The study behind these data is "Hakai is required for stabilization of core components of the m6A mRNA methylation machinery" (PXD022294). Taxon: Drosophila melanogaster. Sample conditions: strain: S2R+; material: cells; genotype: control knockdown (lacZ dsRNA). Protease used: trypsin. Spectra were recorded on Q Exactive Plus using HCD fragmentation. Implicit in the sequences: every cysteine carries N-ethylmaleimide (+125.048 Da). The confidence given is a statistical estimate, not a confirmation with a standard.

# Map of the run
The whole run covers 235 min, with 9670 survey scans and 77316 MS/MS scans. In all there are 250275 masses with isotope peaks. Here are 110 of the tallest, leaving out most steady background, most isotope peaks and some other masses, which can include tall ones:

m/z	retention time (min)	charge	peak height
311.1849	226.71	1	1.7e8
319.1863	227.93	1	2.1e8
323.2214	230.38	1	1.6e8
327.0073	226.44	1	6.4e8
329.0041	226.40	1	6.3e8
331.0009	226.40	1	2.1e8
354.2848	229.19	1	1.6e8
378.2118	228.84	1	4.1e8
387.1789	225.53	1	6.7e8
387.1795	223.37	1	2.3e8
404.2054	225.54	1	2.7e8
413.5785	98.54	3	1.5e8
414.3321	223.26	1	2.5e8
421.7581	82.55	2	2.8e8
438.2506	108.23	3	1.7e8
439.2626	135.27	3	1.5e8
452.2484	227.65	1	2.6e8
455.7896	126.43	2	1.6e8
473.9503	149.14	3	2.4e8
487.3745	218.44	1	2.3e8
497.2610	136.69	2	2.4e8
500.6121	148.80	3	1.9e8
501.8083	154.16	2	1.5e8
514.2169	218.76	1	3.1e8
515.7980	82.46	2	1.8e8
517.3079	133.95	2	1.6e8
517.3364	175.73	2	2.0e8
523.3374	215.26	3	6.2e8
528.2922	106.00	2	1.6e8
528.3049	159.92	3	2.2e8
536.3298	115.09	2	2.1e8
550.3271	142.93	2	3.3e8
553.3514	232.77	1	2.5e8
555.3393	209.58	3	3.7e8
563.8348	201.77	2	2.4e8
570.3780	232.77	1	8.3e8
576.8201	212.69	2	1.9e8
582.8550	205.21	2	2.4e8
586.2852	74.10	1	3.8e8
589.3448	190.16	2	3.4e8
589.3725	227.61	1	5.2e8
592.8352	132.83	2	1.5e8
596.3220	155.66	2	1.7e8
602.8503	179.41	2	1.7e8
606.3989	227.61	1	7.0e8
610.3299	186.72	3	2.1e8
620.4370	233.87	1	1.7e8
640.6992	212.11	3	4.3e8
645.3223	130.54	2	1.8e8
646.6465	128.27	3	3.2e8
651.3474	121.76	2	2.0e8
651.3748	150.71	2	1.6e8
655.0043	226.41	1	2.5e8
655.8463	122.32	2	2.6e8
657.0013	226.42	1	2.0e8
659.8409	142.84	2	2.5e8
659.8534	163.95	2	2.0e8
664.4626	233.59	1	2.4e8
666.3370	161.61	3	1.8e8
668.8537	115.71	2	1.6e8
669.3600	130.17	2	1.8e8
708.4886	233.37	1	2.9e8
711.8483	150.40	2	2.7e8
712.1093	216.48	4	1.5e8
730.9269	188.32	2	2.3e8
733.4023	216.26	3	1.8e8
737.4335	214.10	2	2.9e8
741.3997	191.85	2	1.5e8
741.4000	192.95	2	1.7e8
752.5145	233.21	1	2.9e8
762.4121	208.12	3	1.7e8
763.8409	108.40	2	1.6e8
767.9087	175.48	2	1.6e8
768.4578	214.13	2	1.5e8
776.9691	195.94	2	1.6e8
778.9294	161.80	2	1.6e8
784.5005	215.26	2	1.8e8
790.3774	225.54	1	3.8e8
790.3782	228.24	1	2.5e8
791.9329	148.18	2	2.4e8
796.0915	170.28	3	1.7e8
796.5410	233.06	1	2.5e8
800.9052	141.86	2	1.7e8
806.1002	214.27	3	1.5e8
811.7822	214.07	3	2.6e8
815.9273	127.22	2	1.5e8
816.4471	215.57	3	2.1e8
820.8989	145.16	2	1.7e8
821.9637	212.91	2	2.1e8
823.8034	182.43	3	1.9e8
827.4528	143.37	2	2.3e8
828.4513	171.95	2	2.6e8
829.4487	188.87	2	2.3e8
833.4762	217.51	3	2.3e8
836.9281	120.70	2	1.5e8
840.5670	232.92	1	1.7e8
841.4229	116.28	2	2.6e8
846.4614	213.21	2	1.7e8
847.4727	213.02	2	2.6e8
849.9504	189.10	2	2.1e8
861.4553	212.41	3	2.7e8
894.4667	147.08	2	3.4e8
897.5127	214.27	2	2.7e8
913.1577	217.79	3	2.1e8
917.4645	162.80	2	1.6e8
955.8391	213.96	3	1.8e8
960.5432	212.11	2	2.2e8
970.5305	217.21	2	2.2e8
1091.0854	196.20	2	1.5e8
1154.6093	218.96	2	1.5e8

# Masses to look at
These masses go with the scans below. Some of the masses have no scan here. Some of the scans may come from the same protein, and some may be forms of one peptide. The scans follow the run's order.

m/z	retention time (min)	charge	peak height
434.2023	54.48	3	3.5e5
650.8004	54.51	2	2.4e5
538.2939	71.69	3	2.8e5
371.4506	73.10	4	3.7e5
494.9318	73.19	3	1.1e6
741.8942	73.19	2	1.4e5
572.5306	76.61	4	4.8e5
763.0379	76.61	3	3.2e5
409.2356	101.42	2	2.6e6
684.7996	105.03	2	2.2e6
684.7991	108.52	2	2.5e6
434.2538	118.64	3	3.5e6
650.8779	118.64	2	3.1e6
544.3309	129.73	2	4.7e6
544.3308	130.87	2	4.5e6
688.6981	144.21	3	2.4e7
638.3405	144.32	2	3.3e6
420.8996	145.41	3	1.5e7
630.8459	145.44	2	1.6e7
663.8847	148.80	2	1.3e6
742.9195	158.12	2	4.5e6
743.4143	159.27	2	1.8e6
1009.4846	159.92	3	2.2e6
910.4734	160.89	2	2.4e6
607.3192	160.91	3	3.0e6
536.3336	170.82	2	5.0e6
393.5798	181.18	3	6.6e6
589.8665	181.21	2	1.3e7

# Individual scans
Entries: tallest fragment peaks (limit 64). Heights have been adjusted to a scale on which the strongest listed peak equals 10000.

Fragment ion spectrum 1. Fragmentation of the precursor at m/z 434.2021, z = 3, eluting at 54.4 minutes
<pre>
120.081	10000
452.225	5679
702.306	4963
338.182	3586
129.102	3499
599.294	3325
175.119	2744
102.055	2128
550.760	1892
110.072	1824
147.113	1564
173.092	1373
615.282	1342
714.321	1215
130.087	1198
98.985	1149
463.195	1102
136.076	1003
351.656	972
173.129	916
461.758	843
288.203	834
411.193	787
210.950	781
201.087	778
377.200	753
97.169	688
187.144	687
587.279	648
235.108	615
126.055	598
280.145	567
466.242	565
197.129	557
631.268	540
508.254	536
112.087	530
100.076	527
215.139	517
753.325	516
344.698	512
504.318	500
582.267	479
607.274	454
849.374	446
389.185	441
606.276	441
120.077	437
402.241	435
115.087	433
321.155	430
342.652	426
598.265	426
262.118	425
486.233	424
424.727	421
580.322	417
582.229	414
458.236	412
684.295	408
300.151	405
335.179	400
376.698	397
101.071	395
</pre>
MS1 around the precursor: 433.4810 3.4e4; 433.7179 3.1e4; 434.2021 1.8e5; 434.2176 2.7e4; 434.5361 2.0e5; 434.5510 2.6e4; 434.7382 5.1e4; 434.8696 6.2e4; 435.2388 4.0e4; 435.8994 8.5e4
Leading candidate: AERETDFNYR (prob. 99%)
What each peak is: 175.119 y1; 338.182 y2; 452.225 y3; 599.294 y4; 300.151 y4^2+; 714.321 y5; 550.760 y8^2+; 615.282 y9^2+; 201.087 b2; 486.233 b4; 587.279 b5; 702.306 b6; 351.656 b6^2+; 849.374 b7; 321.155 y2-NH3; 582.267 y4-NH3; 606.276 y9-H2O^2+; 235.108 b4-NH3^2+; 684.295 b6-H2O; 342.652 b6-H2O^2+; 173.092 a2; 458.236 a4; 262.118 int FN; 102.055 immonium E; 112.087 immonium R-NH3; 120.081 immonium F; 136.076 immonium Y

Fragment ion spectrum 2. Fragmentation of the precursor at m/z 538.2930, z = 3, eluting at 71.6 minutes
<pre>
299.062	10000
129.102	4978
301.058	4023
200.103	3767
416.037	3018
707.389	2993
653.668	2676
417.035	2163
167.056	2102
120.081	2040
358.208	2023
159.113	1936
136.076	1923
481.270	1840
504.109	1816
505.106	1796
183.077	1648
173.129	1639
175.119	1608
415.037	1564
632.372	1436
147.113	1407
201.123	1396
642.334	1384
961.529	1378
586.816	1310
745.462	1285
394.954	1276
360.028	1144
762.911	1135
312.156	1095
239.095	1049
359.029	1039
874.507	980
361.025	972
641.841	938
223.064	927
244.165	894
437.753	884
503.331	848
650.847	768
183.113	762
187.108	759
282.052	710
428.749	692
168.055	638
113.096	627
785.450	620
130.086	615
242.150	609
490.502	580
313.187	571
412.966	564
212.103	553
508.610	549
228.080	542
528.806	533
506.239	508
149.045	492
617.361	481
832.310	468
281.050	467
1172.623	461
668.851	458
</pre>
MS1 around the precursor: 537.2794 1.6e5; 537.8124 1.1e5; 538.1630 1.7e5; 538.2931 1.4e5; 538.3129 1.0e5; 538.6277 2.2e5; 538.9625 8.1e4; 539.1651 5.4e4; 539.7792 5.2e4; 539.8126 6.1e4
Leading candidate: AQLQSDGKLNSLPNK (prob. 90%)
What each peak is: 147.113 y1; 358.208 y3; 785.450 y7; 1172.623 y11; 586.816 y11^2+; 650.847 y12^2+; 707.389 y13^2+; 200.103 b2; 313.187 b3; 129.102 y1-H2O; 130.086 y1-NH3; 641.841 y12-H2O^2+; 642.334 y12-NH3^2+; 762.911 y14-NH3^2+; 183.077 b2-NH3

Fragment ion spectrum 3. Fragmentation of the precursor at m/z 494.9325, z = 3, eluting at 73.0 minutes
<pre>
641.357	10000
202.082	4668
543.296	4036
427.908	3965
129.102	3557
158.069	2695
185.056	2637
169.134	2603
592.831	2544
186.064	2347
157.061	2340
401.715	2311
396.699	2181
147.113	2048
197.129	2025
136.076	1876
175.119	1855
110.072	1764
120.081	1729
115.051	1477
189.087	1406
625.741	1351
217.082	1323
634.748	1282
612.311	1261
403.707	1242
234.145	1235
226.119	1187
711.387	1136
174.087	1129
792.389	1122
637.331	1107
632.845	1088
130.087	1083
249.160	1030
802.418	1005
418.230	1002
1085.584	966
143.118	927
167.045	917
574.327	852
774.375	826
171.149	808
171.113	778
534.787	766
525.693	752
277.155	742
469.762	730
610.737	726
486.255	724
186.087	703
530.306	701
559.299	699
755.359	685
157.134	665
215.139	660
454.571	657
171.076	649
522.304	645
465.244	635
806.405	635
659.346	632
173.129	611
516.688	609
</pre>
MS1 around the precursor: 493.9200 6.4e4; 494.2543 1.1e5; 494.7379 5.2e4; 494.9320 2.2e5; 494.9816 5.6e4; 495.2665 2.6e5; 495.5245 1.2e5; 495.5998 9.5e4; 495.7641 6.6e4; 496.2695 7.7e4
Leading candidate: SNPVFNLHRPSSK (prob. 99%)
What each peak is: 147.113 y1; 234.145 y2; 418.230 y4; 574.327 y5; 711.387 y6; 469.762 y8^2+; 1085.584 y9; 543.296 y9^2+; 592.831 y10^2+; 641.357 y11^2+; 427.908 y11^3+; 202.082 b2; 129.102 y1-H2O; 130.087 y1-NH3; 534.787 y9-NH3^2+; 632.845 y11-NH3^2+; 185.056 b2-NH3; 174.087 a2; 169.134 int PV-CO; 197.129 int PV; 110.072 immonium H; 120.081 immonium F

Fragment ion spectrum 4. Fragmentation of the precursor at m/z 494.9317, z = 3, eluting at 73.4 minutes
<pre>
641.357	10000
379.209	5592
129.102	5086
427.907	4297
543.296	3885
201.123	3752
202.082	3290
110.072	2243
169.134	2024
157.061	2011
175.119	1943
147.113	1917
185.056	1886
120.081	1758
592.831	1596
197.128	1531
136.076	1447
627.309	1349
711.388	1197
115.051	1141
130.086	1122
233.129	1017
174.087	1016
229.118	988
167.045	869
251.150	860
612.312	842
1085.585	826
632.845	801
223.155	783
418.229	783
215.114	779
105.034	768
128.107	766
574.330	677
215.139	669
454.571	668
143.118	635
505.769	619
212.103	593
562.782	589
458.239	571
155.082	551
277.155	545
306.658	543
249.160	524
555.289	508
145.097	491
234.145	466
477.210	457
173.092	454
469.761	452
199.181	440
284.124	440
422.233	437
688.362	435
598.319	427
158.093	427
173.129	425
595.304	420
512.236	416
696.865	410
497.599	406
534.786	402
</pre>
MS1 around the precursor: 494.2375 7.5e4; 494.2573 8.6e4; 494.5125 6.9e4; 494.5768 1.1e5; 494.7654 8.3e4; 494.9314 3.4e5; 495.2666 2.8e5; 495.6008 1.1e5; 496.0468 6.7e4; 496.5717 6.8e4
The same precursor as scan 3 and at about the same time. Shared peaks include that scan's y5, y6, y8^2+, y9, y9^2+, y10^2+, y11^2+ and y11^3+.
Leading candidate: SNPVFNLHRPSSK (prob. 99%)
What each peak is: 147.113 y1; 234.145 y2; 418.229 y4; 574.330 y5; 711.388 y6; 469.761 y8^2+; 1085.585 y9; 543.296 y9^2+; 592.831 y10^2+; 641.357 y11^2+; 427.907 y11^3+; 202.082 b2; 129.102 y1-H2O; 130.086 y1-NH3; 534.786 y9-NH3^2+; 632.845 y11-NH3^2+; 185.056 b2-NH3; 174.087 a2; 169.134 int PV-CO; 197.128 int PV; 212.103 int NP; 223.155 int LH-CO; 251.150 int LH; 458.239 int NPVF; 110.072 immonium H; 120.081 immonium F

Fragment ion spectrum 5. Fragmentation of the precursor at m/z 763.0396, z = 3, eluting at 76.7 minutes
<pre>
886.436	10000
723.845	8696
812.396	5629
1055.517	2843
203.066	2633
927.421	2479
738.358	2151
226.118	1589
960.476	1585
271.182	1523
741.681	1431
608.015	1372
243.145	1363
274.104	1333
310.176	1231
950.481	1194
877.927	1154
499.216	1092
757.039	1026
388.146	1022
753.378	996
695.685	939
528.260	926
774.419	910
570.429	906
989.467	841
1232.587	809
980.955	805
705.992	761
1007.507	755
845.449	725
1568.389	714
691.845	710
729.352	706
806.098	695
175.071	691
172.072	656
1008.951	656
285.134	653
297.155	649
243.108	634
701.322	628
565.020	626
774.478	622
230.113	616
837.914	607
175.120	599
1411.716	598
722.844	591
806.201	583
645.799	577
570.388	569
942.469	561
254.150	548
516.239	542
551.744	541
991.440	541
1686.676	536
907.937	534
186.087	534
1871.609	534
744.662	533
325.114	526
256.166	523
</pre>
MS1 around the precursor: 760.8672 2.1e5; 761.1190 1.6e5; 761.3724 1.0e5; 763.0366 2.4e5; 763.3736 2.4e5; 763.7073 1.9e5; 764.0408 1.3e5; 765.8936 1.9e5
Leading candidate: SDANKPTYNQIKDPNGAYYK (prob. 99%)
What each peak is: 310.176 y2; 812.396 y7; 927.421 y8; 1055.517 y9; 528.260 y9^2+; 837.914 y14^2+; 886.436 y15^2+; 950.481 y16^2+; 1007.507 y17^2+; 695.685 y18^3+; 203.066 b2; 274.104 b3; 388.146 b4; 516.239 b5; 991.440 b9; 1232.587 b11; 738.358 b13^2+; 907.937 b17^2+; 989.467 b18^2+; 877.927 y15-NH3^2+; 499.216 b5-NH3; 551.744 b10-NH3^2+; 729.352 b13-H2O^2+; 980.955 b18-NH3^2+; 175.071 a2; 757.039 precursor-H2O^3+; 172.072 int NG; 186.087 int AN; 243.108 int NQ; 243.145 int NK

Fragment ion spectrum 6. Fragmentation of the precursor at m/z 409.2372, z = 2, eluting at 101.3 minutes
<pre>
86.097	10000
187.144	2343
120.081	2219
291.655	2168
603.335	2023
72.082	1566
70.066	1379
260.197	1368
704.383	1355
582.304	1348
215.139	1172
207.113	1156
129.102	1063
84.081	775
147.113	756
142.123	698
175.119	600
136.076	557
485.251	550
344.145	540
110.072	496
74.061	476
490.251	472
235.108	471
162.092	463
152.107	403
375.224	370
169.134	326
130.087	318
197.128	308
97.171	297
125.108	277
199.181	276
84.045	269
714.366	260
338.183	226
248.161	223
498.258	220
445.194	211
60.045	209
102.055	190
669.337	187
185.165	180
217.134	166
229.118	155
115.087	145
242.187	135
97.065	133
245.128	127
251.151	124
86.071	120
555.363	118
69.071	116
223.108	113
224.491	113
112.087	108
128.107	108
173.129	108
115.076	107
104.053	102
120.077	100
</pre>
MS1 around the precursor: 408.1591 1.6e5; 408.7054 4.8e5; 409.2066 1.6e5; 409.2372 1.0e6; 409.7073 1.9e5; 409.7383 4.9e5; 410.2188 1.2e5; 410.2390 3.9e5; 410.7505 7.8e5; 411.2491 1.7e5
Leading candidate: LTIDDLK (prob. 98%)
What each peak is: 147.113 y1; 260.197 y2; 375.224 y3; 490.251 y4; 603.335 y5; 704.383 y6; 215.139 b2; 129.102 y1-H2O; 130.087 y1-NH3; 242.187 y2-H2O; 197.128 b2-H2O; 187.144 a2; 229.118 int ID; 344.145 int IDD; 445.194 int TIDD; 74.061 immonium T; 84.081 immonium K-NH3; 86.097 immonium L/I

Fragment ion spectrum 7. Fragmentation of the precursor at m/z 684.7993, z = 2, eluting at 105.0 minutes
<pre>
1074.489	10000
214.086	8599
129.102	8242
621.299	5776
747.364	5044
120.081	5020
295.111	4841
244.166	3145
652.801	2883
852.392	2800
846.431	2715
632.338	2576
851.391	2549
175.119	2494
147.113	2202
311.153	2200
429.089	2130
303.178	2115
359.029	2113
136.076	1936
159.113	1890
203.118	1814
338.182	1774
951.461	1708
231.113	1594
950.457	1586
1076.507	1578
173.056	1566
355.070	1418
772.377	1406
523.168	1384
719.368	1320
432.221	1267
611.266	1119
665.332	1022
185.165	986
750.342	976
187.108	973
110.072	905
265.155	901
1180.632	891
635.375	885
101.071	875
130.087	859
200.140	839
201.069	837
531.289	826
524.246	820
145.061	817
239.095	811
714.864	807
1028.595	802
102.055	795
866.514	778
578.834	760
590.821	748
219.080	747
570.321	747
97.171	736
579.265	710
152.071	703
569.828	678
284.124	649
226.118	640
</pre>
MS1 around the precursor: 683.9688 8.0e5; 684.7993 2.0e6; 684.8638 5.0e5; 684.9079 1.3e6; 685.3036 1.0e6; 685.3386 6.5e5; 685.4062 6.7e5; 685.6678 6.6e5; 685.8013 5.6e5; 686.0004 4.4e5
Leading candidate: FM[Oxidation]CVDTVEQR (prob. 99%)
What each peak is: 175.119 y1; 303.178 y2; 432.221 y3; 531.289 y4; 632.338 y5; 747.364 y6; 846.431 y7; 1074.489 y8; 611.266 y9^2+; 295.111 b2; 523.168 b3; 579.265 y9-CH4SO^2+; 231.113 b2-CH4SO; 652.801 precursor-CH4SO^2+; 101.071 immonium Q; 102.055 immonium E; 120.081 immonium F

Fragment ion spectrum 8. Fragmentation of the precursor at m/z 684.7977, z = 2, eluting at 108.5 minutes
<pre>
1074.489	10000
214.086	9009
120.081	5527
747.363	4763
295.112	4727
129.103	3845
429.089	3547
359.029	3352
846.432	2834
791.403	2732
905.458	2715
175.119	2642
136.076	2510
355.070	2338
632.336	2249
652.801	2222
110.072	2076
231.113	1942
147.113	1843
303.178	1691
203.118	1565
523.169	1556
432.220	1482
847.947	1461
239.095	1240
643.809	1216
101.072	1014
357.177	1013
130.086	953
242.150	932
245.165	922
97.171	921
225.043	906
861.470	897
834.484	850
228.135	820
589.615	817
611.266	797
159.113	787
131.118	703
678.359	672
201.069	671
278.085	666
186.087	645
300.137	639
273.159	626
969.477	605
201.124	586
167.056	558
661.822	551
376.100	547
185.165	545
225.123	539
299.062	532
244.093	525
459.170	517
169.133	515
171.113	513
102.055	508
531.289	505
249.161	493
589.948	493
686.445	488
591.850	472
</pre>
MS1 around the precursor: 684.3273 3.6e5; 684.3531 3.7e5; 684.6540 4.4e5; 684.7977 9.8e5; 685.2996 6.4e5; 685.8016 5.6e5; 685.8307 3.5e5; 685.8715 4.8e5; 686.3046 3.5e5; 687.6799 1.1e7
The same precursor as scan 7, but 3 min later. Shared peaks include that scan's y2, y3, y4, y5, y6, y7, y8 and y9^2+.
Leading candidate: FM[Oxidation]CVDTVEQR (prob. 99%)
What each peak is: 175.119 y1; 303.178 y2; 432.220 y3; 531.289 y4; 632.336 y5; 747.363 y6; 846.432 y7; 1074.489 y8; 611.266 y9^2+; 295.112 b2; 523.169 b3; 231.113 b2-CH4SO; 459.170 b3-CH4SO; 652.801 precursor-CH4SO^2+; 357.177 int VEQ; 101.072 immonium Q; 102.055 immonium E; 120.081 immonium F

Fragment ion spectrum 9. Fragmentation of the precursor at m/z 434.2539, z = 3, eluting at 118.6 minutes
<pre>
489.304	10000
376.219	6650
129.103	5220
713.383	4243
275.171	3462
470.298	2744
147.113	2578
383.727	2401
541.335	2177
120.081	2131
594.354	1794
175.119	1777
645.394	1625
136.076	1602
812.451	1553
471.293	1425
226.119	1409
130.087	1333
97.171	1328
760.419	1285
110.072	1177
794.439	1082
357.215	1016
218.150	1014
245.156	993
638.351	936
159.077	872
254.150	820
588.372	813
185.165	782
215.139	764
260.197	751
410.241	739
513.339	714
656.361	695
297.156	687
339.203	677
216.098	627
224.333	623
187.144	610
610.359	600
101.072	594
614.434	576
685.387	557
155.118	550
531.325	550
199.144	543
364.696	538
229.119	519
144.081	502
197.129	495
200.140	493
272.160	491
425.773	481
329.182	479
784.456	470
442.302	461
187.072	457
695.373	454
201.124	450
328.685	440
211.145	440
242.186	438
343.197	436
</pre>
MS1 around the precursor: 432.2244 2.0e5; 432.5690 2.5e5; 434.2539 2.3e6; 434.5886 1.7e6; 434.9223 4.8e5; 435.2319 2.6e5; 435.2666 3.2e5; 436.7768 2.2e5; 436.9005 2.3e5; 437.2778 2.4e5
Leading candidate: KLDLADGVLTGAK (prob. 99%)
What each peak is: 147.113 y1; 218.150 y2; 275.171 y3; 376.219 y4; 489.304 y5; 245.156 y5^2+; 588.372 y6; 645.394 y7; 760.419 y8; 242.186 b2; 357.215 b3; 470.298 b4; 541.335 b5; 656.361 b6; 328.685 b6^2+; 713.383 b7; 812.451 b8; 129.103 y1-H2O; 130.087 y1-NH3; 200.140 y2-H2O; 201.124 y2-NH3; 471.293 y5-H2O; 339.203 b3-H2O; 638.351 b6-H2O; 695.373 b7-H2O; 794.439 b8-H2O; 442.302 a4; 513.339 a5; 685.387 a7; 784.456 a8; 159.077 int TG; 187.072 int AD; 187.144 int LT-CO; 197.129 int LT-H2O; 215.139 int LT; 229.119 int LD; 254.150 int LTG-H2O; 272.160 int LTG; 343.197 int LTGA

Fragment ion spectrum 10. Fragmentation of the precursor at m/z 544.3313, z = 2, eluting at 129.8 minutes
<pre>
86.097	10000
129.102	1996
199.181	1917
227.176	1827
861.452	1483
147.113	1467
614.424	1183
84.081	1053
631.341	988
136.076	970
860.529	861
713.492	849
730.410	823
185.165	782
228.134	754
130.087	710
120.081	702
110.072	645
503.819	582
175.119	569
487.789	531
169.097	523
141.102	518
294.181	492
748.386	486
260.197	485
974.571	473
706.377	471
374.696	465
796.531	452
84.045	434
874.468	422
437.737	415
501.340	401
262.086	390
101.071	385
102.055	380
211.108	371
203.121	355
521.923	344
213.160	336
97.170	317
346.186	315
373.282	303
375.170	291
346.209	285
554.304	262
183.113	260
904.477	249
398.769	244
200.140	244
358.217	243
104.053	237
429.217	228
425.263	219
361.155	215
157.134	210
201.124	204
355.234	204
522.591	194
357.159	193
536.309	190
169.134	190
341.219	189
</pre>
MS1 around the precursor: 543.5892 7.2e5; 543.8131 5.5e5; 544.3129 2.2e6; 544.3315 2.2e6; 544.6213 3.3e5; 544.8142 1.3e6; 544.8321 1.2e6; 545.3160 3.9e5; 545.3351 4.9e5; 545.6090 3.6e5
Leading candidate: INM[Oxidation]VIQILK (prob. 99%)
What each peak is: 147.113 y1; 260.197 y2; 373.282 y3; 501.340 y4; 614.424 y5; 713.492 y6; 860.529 y7; 974.571 y8; 487.789 y8^2+; 228.134 b2; 375.170 b3; 129.102 y1-H2O; 130.087 y1-NH3; 796.531 y7-CH4SO; 211.108 b2-NH3; 357.159 b3-H2O; 200.140 a2; 185.165 int VI-CO; 199.181 int IL-CO; 213.160 int VI; 227.176 int IL; 262.086 int NM[Oxidation]; 341.219 int VIQ; 355.234 int IQI; 361.155 int NM[Oxidation]V; 84.045 immonium Q-NH3; 84.081 immonium K-NH3; 86.097 immonium L/I; 101.071 immonium Q; 104.053 immonium M

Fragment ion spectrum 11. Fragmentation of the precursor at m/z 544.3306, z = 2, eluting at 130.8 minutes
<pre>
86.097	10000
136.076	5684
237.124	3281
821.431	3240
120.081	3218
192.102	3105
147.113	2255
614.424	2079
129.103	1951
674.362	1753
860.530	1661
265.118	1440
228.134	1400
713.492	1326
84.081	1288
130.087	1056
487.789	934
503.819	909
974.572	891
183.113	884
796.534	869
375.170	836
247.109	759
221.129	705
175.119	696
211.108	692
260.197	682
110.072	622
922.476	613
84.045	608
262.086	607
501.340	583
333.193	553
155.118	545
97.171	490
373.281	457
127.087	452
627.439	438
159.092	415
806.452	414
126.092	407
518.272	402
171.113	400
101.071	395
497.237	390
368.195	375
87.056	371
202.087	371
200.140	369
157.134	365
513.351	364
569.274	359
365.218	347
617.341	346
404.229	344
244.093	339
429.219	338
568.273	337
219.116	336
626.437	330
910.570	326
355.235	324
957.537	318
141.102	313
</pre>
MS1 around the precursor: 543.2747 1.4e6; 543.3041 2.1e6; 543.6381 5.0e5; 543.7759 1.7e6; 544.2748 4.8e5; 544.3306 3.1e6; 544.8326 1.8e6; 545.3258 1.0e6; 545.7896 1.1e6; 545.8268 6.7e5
Same precursor as scan 10. The peaks in common include that scan's y2, y3, y4, y5, y6, y7, y8 and y8^2+.
Leading candidate: INM[Oxidation]VIQILK (prob. 99%)
What each peak is: 147.113 y1; 260.197 y2; 373.281 y3; 501.340 y4; 614.424 y5; 713.492 y6; 860.530 y7; 974.572 y8; 487.789 y8^2+; 228.134 b2; 375.170 b3; 129.103 y1-H2O; 130.087 y1-NH3; 796.534 y7-CH4SO; 910.570 y8-CH4SO; 957.537 y8-NH3; 211.108 b2-NH3; 200.140 a2; 355.235 int IQI; 84.045 immonium Q-NH3; 84.081 immonium K-NH3; 86.097 immonium L/I; 87.056 immonium N; 101.071 immonium Q
Probably mixed in: YTFGVNAWK (2+, m/z 543.27): 265.118 b2; 333.193 y2; 404.229 y3; 518.272 y4; 568.273 b5; 617.341 y5; 674.362 y6; 821.431 y7; 922.476 y8

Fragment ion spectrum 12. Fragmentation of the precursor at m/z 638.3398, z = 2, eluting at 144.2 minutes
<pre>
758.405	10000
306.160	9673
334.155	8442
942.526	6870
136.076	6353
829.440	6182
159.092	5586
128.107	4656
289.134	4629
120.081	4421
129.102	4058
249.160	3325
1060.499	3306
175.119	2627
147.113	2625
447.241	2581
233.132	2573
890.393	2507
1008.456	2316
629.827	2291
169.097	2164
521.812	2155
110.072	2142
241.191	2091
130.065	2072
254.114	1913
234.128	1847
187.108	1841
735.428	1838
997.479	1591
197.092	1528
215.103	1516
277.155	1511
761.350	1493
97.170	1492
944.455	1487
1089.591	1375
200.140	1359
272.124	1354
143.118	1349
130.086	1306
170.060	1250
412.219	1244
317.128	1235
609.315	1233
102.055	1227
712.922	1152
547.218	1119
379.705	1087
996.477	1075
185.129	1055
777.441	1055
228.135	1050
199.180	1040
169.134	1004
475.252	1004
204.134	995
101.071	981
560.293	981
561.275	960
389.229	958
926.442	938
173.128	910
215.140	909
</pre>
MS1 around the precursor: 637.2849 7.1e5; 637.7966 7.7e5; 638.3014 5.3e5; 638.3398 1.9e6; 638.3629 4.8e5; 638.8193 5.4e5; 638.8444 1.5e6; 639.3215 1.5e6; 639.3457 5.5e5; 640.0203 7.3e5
Leading candidate: WFLAPSVQEAK (prob. 99%)
What each peak is: 147.113 y1; 475.252 y4; 758.405 y7; 379.705 y7^2+; 829.440 y8; 942.526 y9; 1089.591 y10; 334.155 b2; 447.241 b3; 129.102 y1-H2O; 130.086 y1-NH3; 200.140 y2-H2O; 306.160 a2; 629.827 precursor-NH3^2+; 169.097 int AP; 185.129 int LA; 187.108 int SV; 228.135 int VQ; 412.219 int PSVQ; 101.071 immonium Q; 102.055 immonium E; 120.081 immonium F; 159.092 immonium W

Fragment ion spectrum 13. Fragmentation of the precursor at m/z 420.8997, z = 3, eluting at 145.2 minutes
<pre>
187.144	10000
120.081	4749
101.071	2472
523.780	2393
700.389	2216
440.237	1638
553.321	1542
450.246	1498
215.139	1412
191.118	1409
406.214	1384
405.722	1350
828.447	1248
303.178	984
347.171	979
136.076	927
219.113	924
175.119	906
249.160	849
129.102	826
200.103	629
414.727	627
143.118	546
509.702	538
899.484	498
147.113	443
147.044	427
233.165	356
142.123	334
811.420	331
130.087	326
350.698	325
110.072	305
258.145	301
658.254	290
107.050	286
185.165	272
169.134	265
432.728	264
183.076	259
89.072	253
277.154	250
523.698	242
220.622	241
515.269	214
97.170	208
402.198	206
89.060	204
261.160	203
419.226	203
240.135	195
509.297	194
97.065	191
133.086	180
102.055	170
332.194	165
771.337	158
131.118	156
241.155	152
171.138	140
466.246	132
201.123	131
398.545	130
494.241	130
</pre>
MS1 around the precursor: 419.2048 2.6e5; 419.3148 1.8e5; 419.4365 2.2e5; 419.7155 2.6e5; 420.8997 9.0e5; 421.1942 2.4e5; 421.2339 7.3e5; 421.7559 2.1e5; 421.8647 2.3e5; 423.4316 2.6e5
Leading candidate: TLFAQFLHQR (prob. 99%)
What each peak is: 175.119 y1; 303.178 y2; 440.237 y3; 220.622 y3^2+; 553.321 y4; 700.389 y5; 350.698 y5^2+; 828.447 y6; 414.727 y6^2+; 899.484 y7; 450.246 y7^2+; 523.780 y8^2+; 215.139 b2; 811.420 y6-NH3; 406.214 y6-NH3^2+; 515.269 y8-NH3^2+; 187.144 a2; 191.118 int FA-CO; 200.103 int AQ; 219.113 int FA; 233.165 int LF-CO; 261.160 int LF; 347.171 int FAQ; 494.241 int FAQF; 101.071 immonium Q; 110.072 immonium H; 120.081 immonium F

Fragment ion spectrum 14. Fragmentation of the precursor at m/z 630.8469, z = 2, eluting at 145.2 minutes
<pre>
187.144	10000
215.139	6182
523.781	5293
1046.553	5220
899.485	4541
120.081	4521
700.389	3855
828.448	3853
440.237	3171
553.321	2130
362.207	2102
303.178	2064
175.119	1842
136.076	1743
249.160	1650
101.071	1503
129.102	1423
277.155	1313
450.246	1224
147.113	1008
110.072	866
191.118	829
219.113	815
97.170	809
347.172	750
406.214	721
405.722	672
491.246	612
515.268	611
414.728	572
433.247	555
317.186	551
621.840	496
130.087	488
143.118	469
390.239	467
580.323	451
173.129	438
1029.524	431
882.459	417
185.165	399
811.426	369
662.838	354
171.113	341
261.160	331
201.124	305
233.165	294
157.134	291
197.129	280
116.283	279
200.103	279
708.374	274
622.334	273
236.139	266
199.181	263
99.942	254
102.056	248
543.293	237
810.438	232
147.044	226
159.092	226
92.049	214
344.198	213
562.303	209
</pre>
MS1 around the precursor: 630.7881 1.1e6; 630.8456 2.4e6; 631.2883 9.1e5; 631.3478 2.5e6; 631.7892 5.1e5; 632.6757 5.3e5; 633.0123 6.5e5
The same neutral mass as scan 13, at another charge and at about the same time. Shared peaks include that scan's y3, y4, y5, y6, y6^2+, y7, y7^2+ and y8^2+.
Leading candidate: TLFAQFLHQR (prob. 99%)
What each peak is: 175.119 y1; 303.178 y2; 440.237 y3; 553.321 y4; 700.389 y5; 828.448 y6; 414.728 y6^2+; 899.485 y7; 450.246 y7^2+; 1046.553 y8; 523.781 y8^2+; 580.323 y9^2+; 215.139 b2; 362.207 b3; 433.247 b4; 708.374 b6; 811.426 y6-NH3; 406.214 y6-NH3^2+; 882.459 y7-NH3; 1029.524 y8-NH3; 515.268 y8-NH3^2+; 197.129 b2-H2O; 344.198 b3-H2O; 543.293 b5-H2O; 187.144 a2; 621.840 precursor-H2O^2+; 622.334 precursor-NH3^2+; 191.118 int FA-CO; 200.103 int AQ; 219.113 int FA; 233.165 int LF-CO; 261.160 int LF; 347.172 int FAQ; 101.071 immonium Q; 110.072 immonium H; 120.081 immonium F

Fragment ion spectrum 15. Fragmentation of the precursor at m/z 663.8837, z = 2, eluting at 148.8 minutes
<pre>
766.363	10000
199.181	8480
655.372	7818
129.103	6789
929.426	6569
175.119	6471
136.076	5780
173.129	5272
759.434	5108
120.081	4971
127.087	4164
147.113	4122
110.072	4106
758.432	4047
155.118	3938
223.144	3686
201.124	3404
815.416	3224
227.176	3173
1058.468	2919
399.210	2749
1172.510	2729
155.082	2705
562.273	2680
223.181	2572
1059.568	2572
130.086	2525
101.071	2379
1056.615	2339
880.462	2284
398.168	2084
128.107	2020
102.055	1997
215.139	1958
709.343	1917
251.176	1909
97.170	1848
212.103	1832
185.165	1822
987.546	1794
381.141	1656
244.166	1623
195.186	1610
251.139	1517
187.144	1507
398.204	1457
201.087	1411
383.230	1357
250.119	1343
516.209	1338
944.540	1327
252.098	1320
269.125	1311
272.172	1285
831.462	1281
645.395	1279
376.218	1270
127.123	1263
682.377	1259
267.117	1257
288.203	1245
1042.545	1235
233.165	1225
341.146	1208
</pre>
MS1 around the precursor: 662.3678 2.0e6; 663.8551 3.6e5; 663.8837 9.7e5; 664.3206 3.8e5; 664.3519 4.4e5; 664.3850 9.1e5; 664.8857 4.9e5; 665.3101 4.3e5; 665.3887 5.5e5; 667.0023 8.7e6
Relative to scan 9, the neutral mass is about 26.01 Da heavier. The peaks in common include that scan's y1, y4 and y7. Moved by the same mass: scan 9's b3 to 383.230, b6 to 682.377.
Leading candidate: [Delta:H(2)C(2)]-KLDLADGVLTGAK (prob. 75%)
What each peak is: 147.113 y1; 376.218 y4; 645.395 y7; 831.462 y9; 944.540 y10; 1059.568 y11; 155.118 b1; 383.230 b3; 682.377 b6; 129.103 y1-H2O; 130.086 y1-NH3; 201.124 y2-NH3; 1042.545 y11-NH3; 251.176 b2-NH3; 127.123 a1; 655.372 precursor-NH3^2+

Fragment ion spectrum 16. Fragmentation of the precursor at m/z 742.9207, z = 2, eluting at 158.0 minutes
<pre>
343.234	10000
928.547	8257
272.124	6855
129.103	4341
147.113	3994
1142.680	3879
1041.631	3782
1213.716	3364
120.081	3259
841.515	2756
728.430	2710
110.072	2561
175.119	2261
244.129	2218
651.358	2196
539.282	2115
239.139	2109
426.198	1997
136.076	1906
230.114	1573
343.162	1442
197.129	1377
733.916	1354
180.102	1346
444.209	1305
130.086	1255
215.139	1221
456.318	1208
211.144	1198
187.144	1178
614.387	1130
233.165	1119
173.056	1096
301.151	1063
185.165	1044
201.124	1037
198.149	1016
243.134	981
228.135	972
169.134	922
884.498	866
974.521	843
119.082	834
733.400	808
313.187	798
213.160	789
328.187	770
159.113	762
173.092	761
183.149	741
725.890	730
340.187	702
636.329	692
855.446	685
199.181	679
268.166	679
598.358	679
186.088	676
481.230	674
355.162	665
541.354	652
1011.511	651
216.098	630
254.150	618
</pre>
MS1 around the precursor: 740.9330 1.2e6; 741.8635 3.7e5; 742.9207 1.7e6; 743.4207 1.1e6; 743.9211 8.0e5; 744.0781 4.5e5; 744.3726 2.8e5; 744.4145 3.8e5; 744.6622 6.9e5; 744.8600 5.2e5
Leading candidate: DGVATLSLNGTIPVK (prob. 99%)
What each peak is: 147.113 y1; 343.234 y3; 456.318 y4; 614.387 y6; 728.430 y7; 841.515 y8; 928.547 y9; 1041.631 y10; 1142.680 y11; 1213.716 y12; 173.056 b2; 272.124 b3; 343.162 b4; 444.209 b5; 129.103 y1-H2O; 130.086 y1-NH3; 598.358 y12-H2O^2+; 426.198 b5-H2O; 539.282 b6-H2O; 1011.511 b11-H2O; 244.129 a3; 733.916 precursor-H2O^2+; 169.134 int PV-CO; 173.092 int AT; 183.149 int IP-CO; 187.144 int TL-CO; 197.129 int PV; 201.124 int LS; 211.144 int IP; 215.139 int TL; 228.135 int LN

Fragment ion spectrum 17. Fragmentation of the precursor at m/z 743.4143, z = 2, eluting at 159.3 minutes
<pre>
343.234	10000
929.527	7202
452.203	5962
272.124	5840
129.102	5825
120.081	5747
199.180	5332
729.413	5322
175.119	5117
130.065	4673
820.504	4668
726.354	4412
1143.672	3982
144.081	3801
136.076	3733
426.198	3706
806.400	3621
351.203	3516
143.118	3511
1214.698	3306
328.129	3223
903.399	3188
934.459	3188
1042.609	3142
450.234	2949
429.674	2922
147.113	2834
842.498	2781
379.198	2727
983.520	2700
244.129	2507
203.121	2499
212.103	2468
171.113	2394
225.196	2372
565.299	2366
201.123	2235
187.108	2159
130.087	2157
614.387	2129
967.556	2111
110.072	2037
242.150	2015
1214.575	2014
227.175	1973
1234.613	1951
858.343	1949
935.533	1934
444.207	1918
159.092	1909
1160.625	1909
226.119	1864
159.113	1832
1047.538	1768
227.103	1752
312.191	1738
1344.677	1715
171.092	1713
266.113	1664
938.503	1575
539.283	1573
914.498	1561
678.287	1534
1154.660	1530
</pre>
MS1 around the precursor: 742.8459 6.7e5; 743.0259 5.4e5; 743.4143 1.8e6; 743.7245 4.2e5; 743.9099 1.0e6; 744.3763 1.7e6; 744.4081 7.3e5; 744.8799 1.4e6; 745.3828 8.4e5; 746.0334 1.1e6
Relative to scan 16, the neutral mass is about 0.99 Da heavier. Shared peaks include that scan's b3, b5, y1, y3 and y6. Shifted by that mass: that scan's y7 to 729.413, y8 to 842.498, y9 to 929.527, y10 to 1042.609, y12 to 1214.698.
Leading candidate: DGVATLSLN[Deamidated]GTIPVK (prob. 99%)
What each peak is: 147.113 y1; 343.234 y3; 614.387 y6; 729.413 y7; 842.498 y8; 929.527 y9; 1042.609 y10; 1214.698 y12; 272.124 b3; 444.207 b5; 129.102 y1-H2O; 130.087 y1-NH3; 426.198 b5-H2O; 539.283 b6-H2O; 244.129 a3; 312.191 int TIP

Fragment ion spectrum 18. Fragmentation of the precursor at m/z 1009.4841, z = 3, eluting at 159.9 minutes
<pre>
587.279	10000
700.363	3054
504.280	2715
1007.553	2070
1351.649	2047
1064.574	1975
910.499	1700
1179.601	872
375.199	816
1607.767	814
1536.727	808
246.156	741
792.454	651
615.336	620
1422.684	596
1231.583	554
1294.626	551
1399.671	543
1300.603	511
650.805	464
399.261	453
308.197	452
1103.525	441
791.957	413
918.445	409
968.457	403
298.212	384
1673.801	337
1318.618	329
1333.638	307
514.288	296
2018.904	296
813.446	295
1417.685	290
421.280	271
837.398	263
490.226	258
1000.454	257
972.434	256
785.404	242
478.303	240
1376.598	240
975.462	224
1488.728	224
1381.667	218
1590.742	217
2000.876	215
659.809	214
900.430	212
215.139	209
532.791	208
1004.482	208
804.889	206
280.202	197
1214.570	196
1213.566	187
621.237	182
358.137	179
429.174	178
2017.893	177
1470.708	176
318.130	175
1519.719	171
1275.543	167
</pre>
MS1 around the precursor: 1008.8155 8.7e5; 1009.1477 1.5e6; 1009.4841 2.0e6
Leading candidate: LAITDTSTDGQQSVANAGDDGPPLLPDEAR selected as M+2 (prob. 99%)
What each peak is: 246.156 y2; 375.199 y3; 490.226 y4; 587.279 y5; 700.363 y6; 813.446 y7; 910.499 y8; 1007.553 y9; 504.280 y9^2+; 1064.574 y10; 532.791 y10^2+; 1179.601 y11; 1294.626 y12; 1351.649 y13; 1422.684 y14; 1536.727 y15; 1607.767 y16; 298.212 b3; 399.261 b4; 514.288 b5; 615.336 b6; 918.445 b9; 975.462 b10; 1103.525 b11; 1231.583 b12; 1318.618 b13; 1417.685 b14; 1488.728 b15; 1673.801 b17; 2017.893 b21; 1333.638 y13-H2O; 1590.742 y16-NH3; 280.202 b3-H2O; 785.404 b8-H2O; 900.430 b9-H2O; 1213.566 b12-H2O; 1300.603 b13-H2O; 1399.671 b14-H2O; 1470.708 b15-H2O; 2000.876 b21-NH3; 215.139 int IT; 308.197 int PPL; 318.130 int TDT; 358.137 int NAGD; 421.280 int PPLL; 429.174 int DGQQ; 1214.570 b12-H2O M+1; 2018.904 b21 M+1

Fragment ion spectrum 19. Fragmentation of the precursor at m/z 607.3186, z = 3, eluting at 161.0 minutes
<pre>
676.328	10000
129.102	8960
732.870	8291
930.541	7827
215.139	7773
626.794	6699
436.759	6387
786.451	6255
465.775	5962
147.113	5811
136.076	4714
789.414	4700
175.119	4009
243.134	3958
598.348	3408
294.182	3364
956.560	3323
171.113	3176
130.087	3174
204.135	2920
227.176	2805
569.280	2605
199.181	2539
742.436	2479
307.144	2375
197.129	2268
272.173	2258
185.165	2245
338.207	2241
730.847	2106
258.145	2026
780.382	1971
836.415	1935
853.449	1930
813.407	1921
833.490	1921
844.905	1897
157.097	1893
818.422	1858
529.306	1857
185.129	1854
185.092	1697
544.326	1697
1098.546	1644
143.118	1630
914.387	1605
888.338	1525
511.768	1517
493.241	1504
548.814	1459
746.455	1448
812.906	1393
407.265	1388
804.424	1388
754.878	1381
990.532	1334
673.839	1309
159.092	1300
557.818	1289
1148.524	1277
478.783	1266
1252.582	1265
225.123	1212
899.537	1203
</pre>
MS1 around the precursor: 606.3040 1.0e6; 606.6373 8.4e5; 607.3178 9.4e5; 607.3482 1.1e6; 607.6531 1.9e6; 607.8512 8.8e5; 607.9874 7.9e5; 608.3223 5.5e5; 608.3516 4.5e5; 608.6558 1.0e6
Leading candidate: EIILVDDASERDFLGK (prob. 99%)
What each peak is: 147.113 y1; 204.135 y2; 511.768 y9^2+; 569.280 y10^2+; 1252.582 y11; 626.794 y11^2+; 676.328 y12^2+; 732.870 y13^2+; 789.414 y14^2+; 243.134 b2; 129.102 y1-H2O; 130.087 y1-NH3; 225.123 b2-H2O; 338.207 b3-H2O; 215.139 a2
Probably mixed in: VGTGILEHLFK (2+, m/z 607.35): 157.097 b2; 258.145 b3; 294.182 y2; 407.265 y3; 544.326 y4; 786.451 y6; 899.537 y7; 956.560 y8

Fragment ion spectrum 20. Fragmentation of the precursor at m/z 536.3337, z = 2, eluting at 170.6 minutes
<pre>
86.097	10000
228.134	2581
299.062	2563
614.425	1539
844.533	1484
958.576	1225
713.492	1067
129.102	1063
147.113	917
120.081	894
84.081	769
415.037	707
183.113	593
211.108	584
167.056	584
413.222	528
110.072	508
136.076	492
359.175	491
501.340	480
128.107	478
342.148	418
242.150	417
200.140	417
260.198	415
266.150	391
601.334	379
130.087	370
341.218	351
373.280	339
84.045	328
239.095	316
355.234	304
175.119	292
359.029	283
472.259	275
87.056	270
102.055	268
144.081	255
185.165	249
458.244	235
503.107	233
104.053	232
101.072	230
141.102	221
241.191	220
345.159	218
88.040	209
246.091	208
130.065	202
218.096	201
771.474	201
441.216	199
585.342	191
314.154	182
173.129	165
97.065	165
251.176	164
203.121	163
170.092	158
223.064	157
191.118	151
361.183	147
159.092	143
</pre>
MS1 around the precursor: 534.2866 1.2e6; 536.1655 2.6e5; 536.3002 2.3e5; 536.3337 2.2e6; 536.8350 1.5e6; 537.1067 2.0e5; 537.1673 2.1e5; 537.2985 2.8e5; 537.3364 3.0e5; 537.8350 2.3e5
Relative to scan 11, this peptide measures about 15.99 Da lighter. Shared peaks include that scan's b2, y1, y2, y3, y4, y5 and y6. Shifted by that mass: that scan's b3 to 359.175, y7 to 844.533, y8 to 958.576.
Leading candidate: INMVIQILK (prob. 99%)
What each peak is: 147.113 y1; 260.198 y2; 373.280 y3; 501.340 y4; 251.176 y4^2+; 614.425 y5; 713.492 y6; 844.533 y7; 958.576 y8; 228.134 b2; 359.175 b3; 458.244 b4; 129.102 y1-H2O; 130.087 y1-NH3; 211.108 b2-NH3; 342.148 b3-NH3; 441.216 b4-NH3; 200.140 a2; 218.096 int NM-CO; 242.150 int IQ; 246.091 int NM; 341.218 int VIQ; 345.159 int NMV; 355.234 int IQI; 472.259 int MVIQ; 84.045 immonium Q-NH3; 84.081 immonium K-NH3; 86.097 immonium L/I; 87.056 immonium N; 101.072 immonium Q; 104.053 immonium M

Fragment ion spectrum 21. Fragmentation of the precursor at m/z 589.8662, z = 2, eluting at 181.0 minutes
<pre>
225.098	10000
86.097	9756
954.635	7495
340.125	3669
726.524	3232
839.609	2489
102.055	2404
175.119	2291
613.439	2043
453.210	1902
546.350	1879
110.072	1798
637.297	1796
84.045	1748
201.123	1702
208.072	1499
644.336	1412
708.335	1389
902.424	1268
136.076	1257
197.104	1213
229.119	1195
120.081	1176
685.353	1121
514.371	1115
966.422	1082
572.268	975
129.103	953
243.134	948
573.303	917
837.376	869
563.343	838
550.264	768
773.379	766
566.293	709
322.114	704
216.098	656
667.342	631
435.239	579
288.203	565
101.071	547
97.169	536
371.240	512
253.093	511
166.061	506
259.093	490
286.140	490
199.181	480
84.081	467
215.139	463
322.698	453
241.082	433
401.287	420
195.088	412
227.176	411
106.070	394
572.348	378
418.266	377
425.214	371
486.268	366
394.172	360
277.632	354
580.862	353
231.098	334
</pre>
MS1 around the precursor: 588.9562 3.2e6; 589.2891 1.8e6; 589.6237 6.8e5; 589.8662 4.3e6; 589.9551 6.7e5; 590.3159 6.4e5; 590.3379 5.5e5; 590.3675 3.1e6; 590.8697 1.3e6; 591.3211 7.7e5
Leading candidate: SHDILVLLLR (prob. 99%)
What each peak is: 175.119 y1; 288.203 y2; 401.287 y3; 514.371 y4; 613.439 y5; 726.524 y6; 839.609 y7; 954.635 y8; 546.350 y9^2+; 225.098 b2; 340.125 b3; 453.210 b4; 566.293 b5; 322.114 b3-H2O; 197.104 a2; 425.214 a4; 580.862 precursor-H2O^2+; 199.181 int IL-CO; 201.123 int DI-CO; 227.176 int IL; 229.119 int DI; 253.093 int HD; 86.097 immonium L/I; 110.072 immonium H

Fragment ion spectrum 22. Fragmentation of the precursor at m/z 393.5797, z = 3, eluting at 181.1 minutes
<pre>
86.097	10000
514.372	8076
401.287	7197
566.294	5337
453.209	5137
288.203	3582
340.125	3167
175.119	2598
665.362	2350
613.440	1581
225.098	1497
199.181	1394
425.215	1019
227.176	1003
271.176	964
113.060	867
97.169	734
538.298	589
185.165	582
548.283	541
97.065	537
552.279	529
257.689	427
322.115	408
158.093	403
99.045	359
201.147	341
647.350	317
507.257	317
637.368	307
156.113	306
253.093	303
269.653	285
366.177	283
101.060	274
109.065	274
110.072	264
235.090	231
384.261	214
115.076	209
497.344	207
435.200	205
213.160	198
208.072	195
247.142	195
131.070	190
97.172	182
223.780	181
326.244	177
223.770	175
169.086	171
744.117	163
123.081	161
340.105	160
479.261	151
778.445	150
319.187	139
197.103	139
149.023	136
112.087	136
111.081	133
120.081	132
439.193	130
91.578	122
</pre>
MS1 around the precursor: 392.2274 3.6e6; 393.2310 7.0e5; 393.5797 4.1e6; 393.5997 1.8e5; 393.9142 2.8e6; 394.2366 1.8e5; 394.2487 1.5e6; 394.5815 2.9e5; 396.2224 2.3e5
Same neutral mass as scan 21, at another charge and at about the same time. The peaks in common include scan 21's b3, b4, b5, y1, y2, y3, y4 and y5.
Leading candidate: SHDILVLLLR (prob. 99%)
What each peak is: 175.119 y1; 288.203 y2; 401.287 y3; 201.147 y3^2+; 514.372 y4; 257.689 y4^2+; 613.440 y5; 225.098 b2; 340.125 b3; 453.209 b4; 566.294 b5; 665.362 b6; 778.445 b7; 158.093 y1-NH3; 271.176 y2-NH3; 384.261 y3-NH3; 497.344 y4-NH3; 322.115 b3-H2O; 435.200 b4-H2O; 548.283 b5-H2O; 647.350 b6-H2O; 197.103 a2; 425.215 a4; 538.298 a5; 637.368 a6; 185.165 int LV-CO; 199.181 int IL-CO; 213.160 int LV; 227.176 int IL; 253.093 int HD; 326.244 int ILV; 366.177 int HDI; 479.261 int HDIL; 86.097 immonium L/I; 110.072 immonium H; 112.087 immonium R-NH3

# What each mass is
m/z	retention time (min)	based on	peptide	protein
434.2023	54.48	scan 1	AERETDFNYR	lds
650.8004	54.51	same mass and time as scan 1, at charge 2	AERETDFNYR	lds
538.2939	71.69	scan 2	AQLQSDGKLNSLPNK	lds
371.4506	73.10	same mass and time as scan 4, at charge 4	SNPVFNLHRPSSK	lds
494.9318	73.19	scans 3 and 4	SNPVFNLHRPSSK	lds
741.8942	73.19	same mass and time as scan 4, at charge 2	SNPVFNLHRPSSK	lds
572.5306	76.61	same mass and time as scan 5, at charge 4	SDANKPTYNQIKDPNGAYYK	lds
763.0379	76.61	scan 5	SDANKPTYNQIKDPNGAYYK	lds
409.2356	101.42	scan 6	LTIDDLK	lds
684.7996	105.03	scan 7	FM[Oxidation]CVDTVEQR	lds
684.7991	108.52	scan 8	FM[Oxidation]CVDTVEQR	lds
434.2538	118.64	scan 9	KLDLADGVLTGAK	lds
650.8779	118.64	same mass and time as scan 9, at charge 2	KLDLADGVLTGAK	lds
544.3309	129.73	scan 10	INM[Oxidation]VIQILK	lds
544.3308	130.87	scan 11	INM[Oxidation]VIQILK	lds
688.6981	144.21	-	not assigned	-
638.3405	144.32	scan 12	WFLAPSVQEAK	Pgant5
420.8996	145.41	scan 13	TLFAQFLHQR	lds
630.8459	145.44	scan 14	TLFAQFLHQR	lds
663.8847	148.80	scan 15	[Delta:H(2)C(2)]-KLDLADGVLTGAK (uncertain)	lds, if the peptide is right
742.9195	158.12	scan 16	DGVATLSLNGTIPVK	lds
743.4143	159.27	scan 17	DGVATLSLN[Deamidated]GTIPVK	lds
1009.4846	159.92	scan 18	LAITDTSTDGQQSVANAGDDGPPLLPDEAR selected as M+2	lds
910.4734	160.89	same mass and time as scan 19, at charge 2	EIILVDDASERDFLGK	Pgant5
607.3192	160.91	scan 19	EIILVDDASERDFLGK	Pgant5
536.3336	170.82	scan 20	INMVIQILK	lds
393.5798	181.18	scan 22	SHDILVLLLR	lds
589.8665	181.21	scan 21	SHDILVLLLR	lds

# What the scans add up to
- Scans 1, 2, 3, 4, 5, 6, 7, 8, 9, 10, 11, 13, 14, 16, 17, 18, 20, 21 and 22: 12 peptides of Transcription termination factor 2 (lds, P34739). These scans cover residues 689-703, 729-768, 785-794, 838-867, 879-900, 931-945, 1016-1025, 1033-1045 and 1050-1056 of its 1061 residues. Scan 15 may belong here too.
- Scans 12 and 19: 2 peptides of Polypeptide N-acetylgalactosaminyltransferase 5 (Pgant5, Q6WV17). These scans cover residues 116-126 and 221-236 of its 630 residues.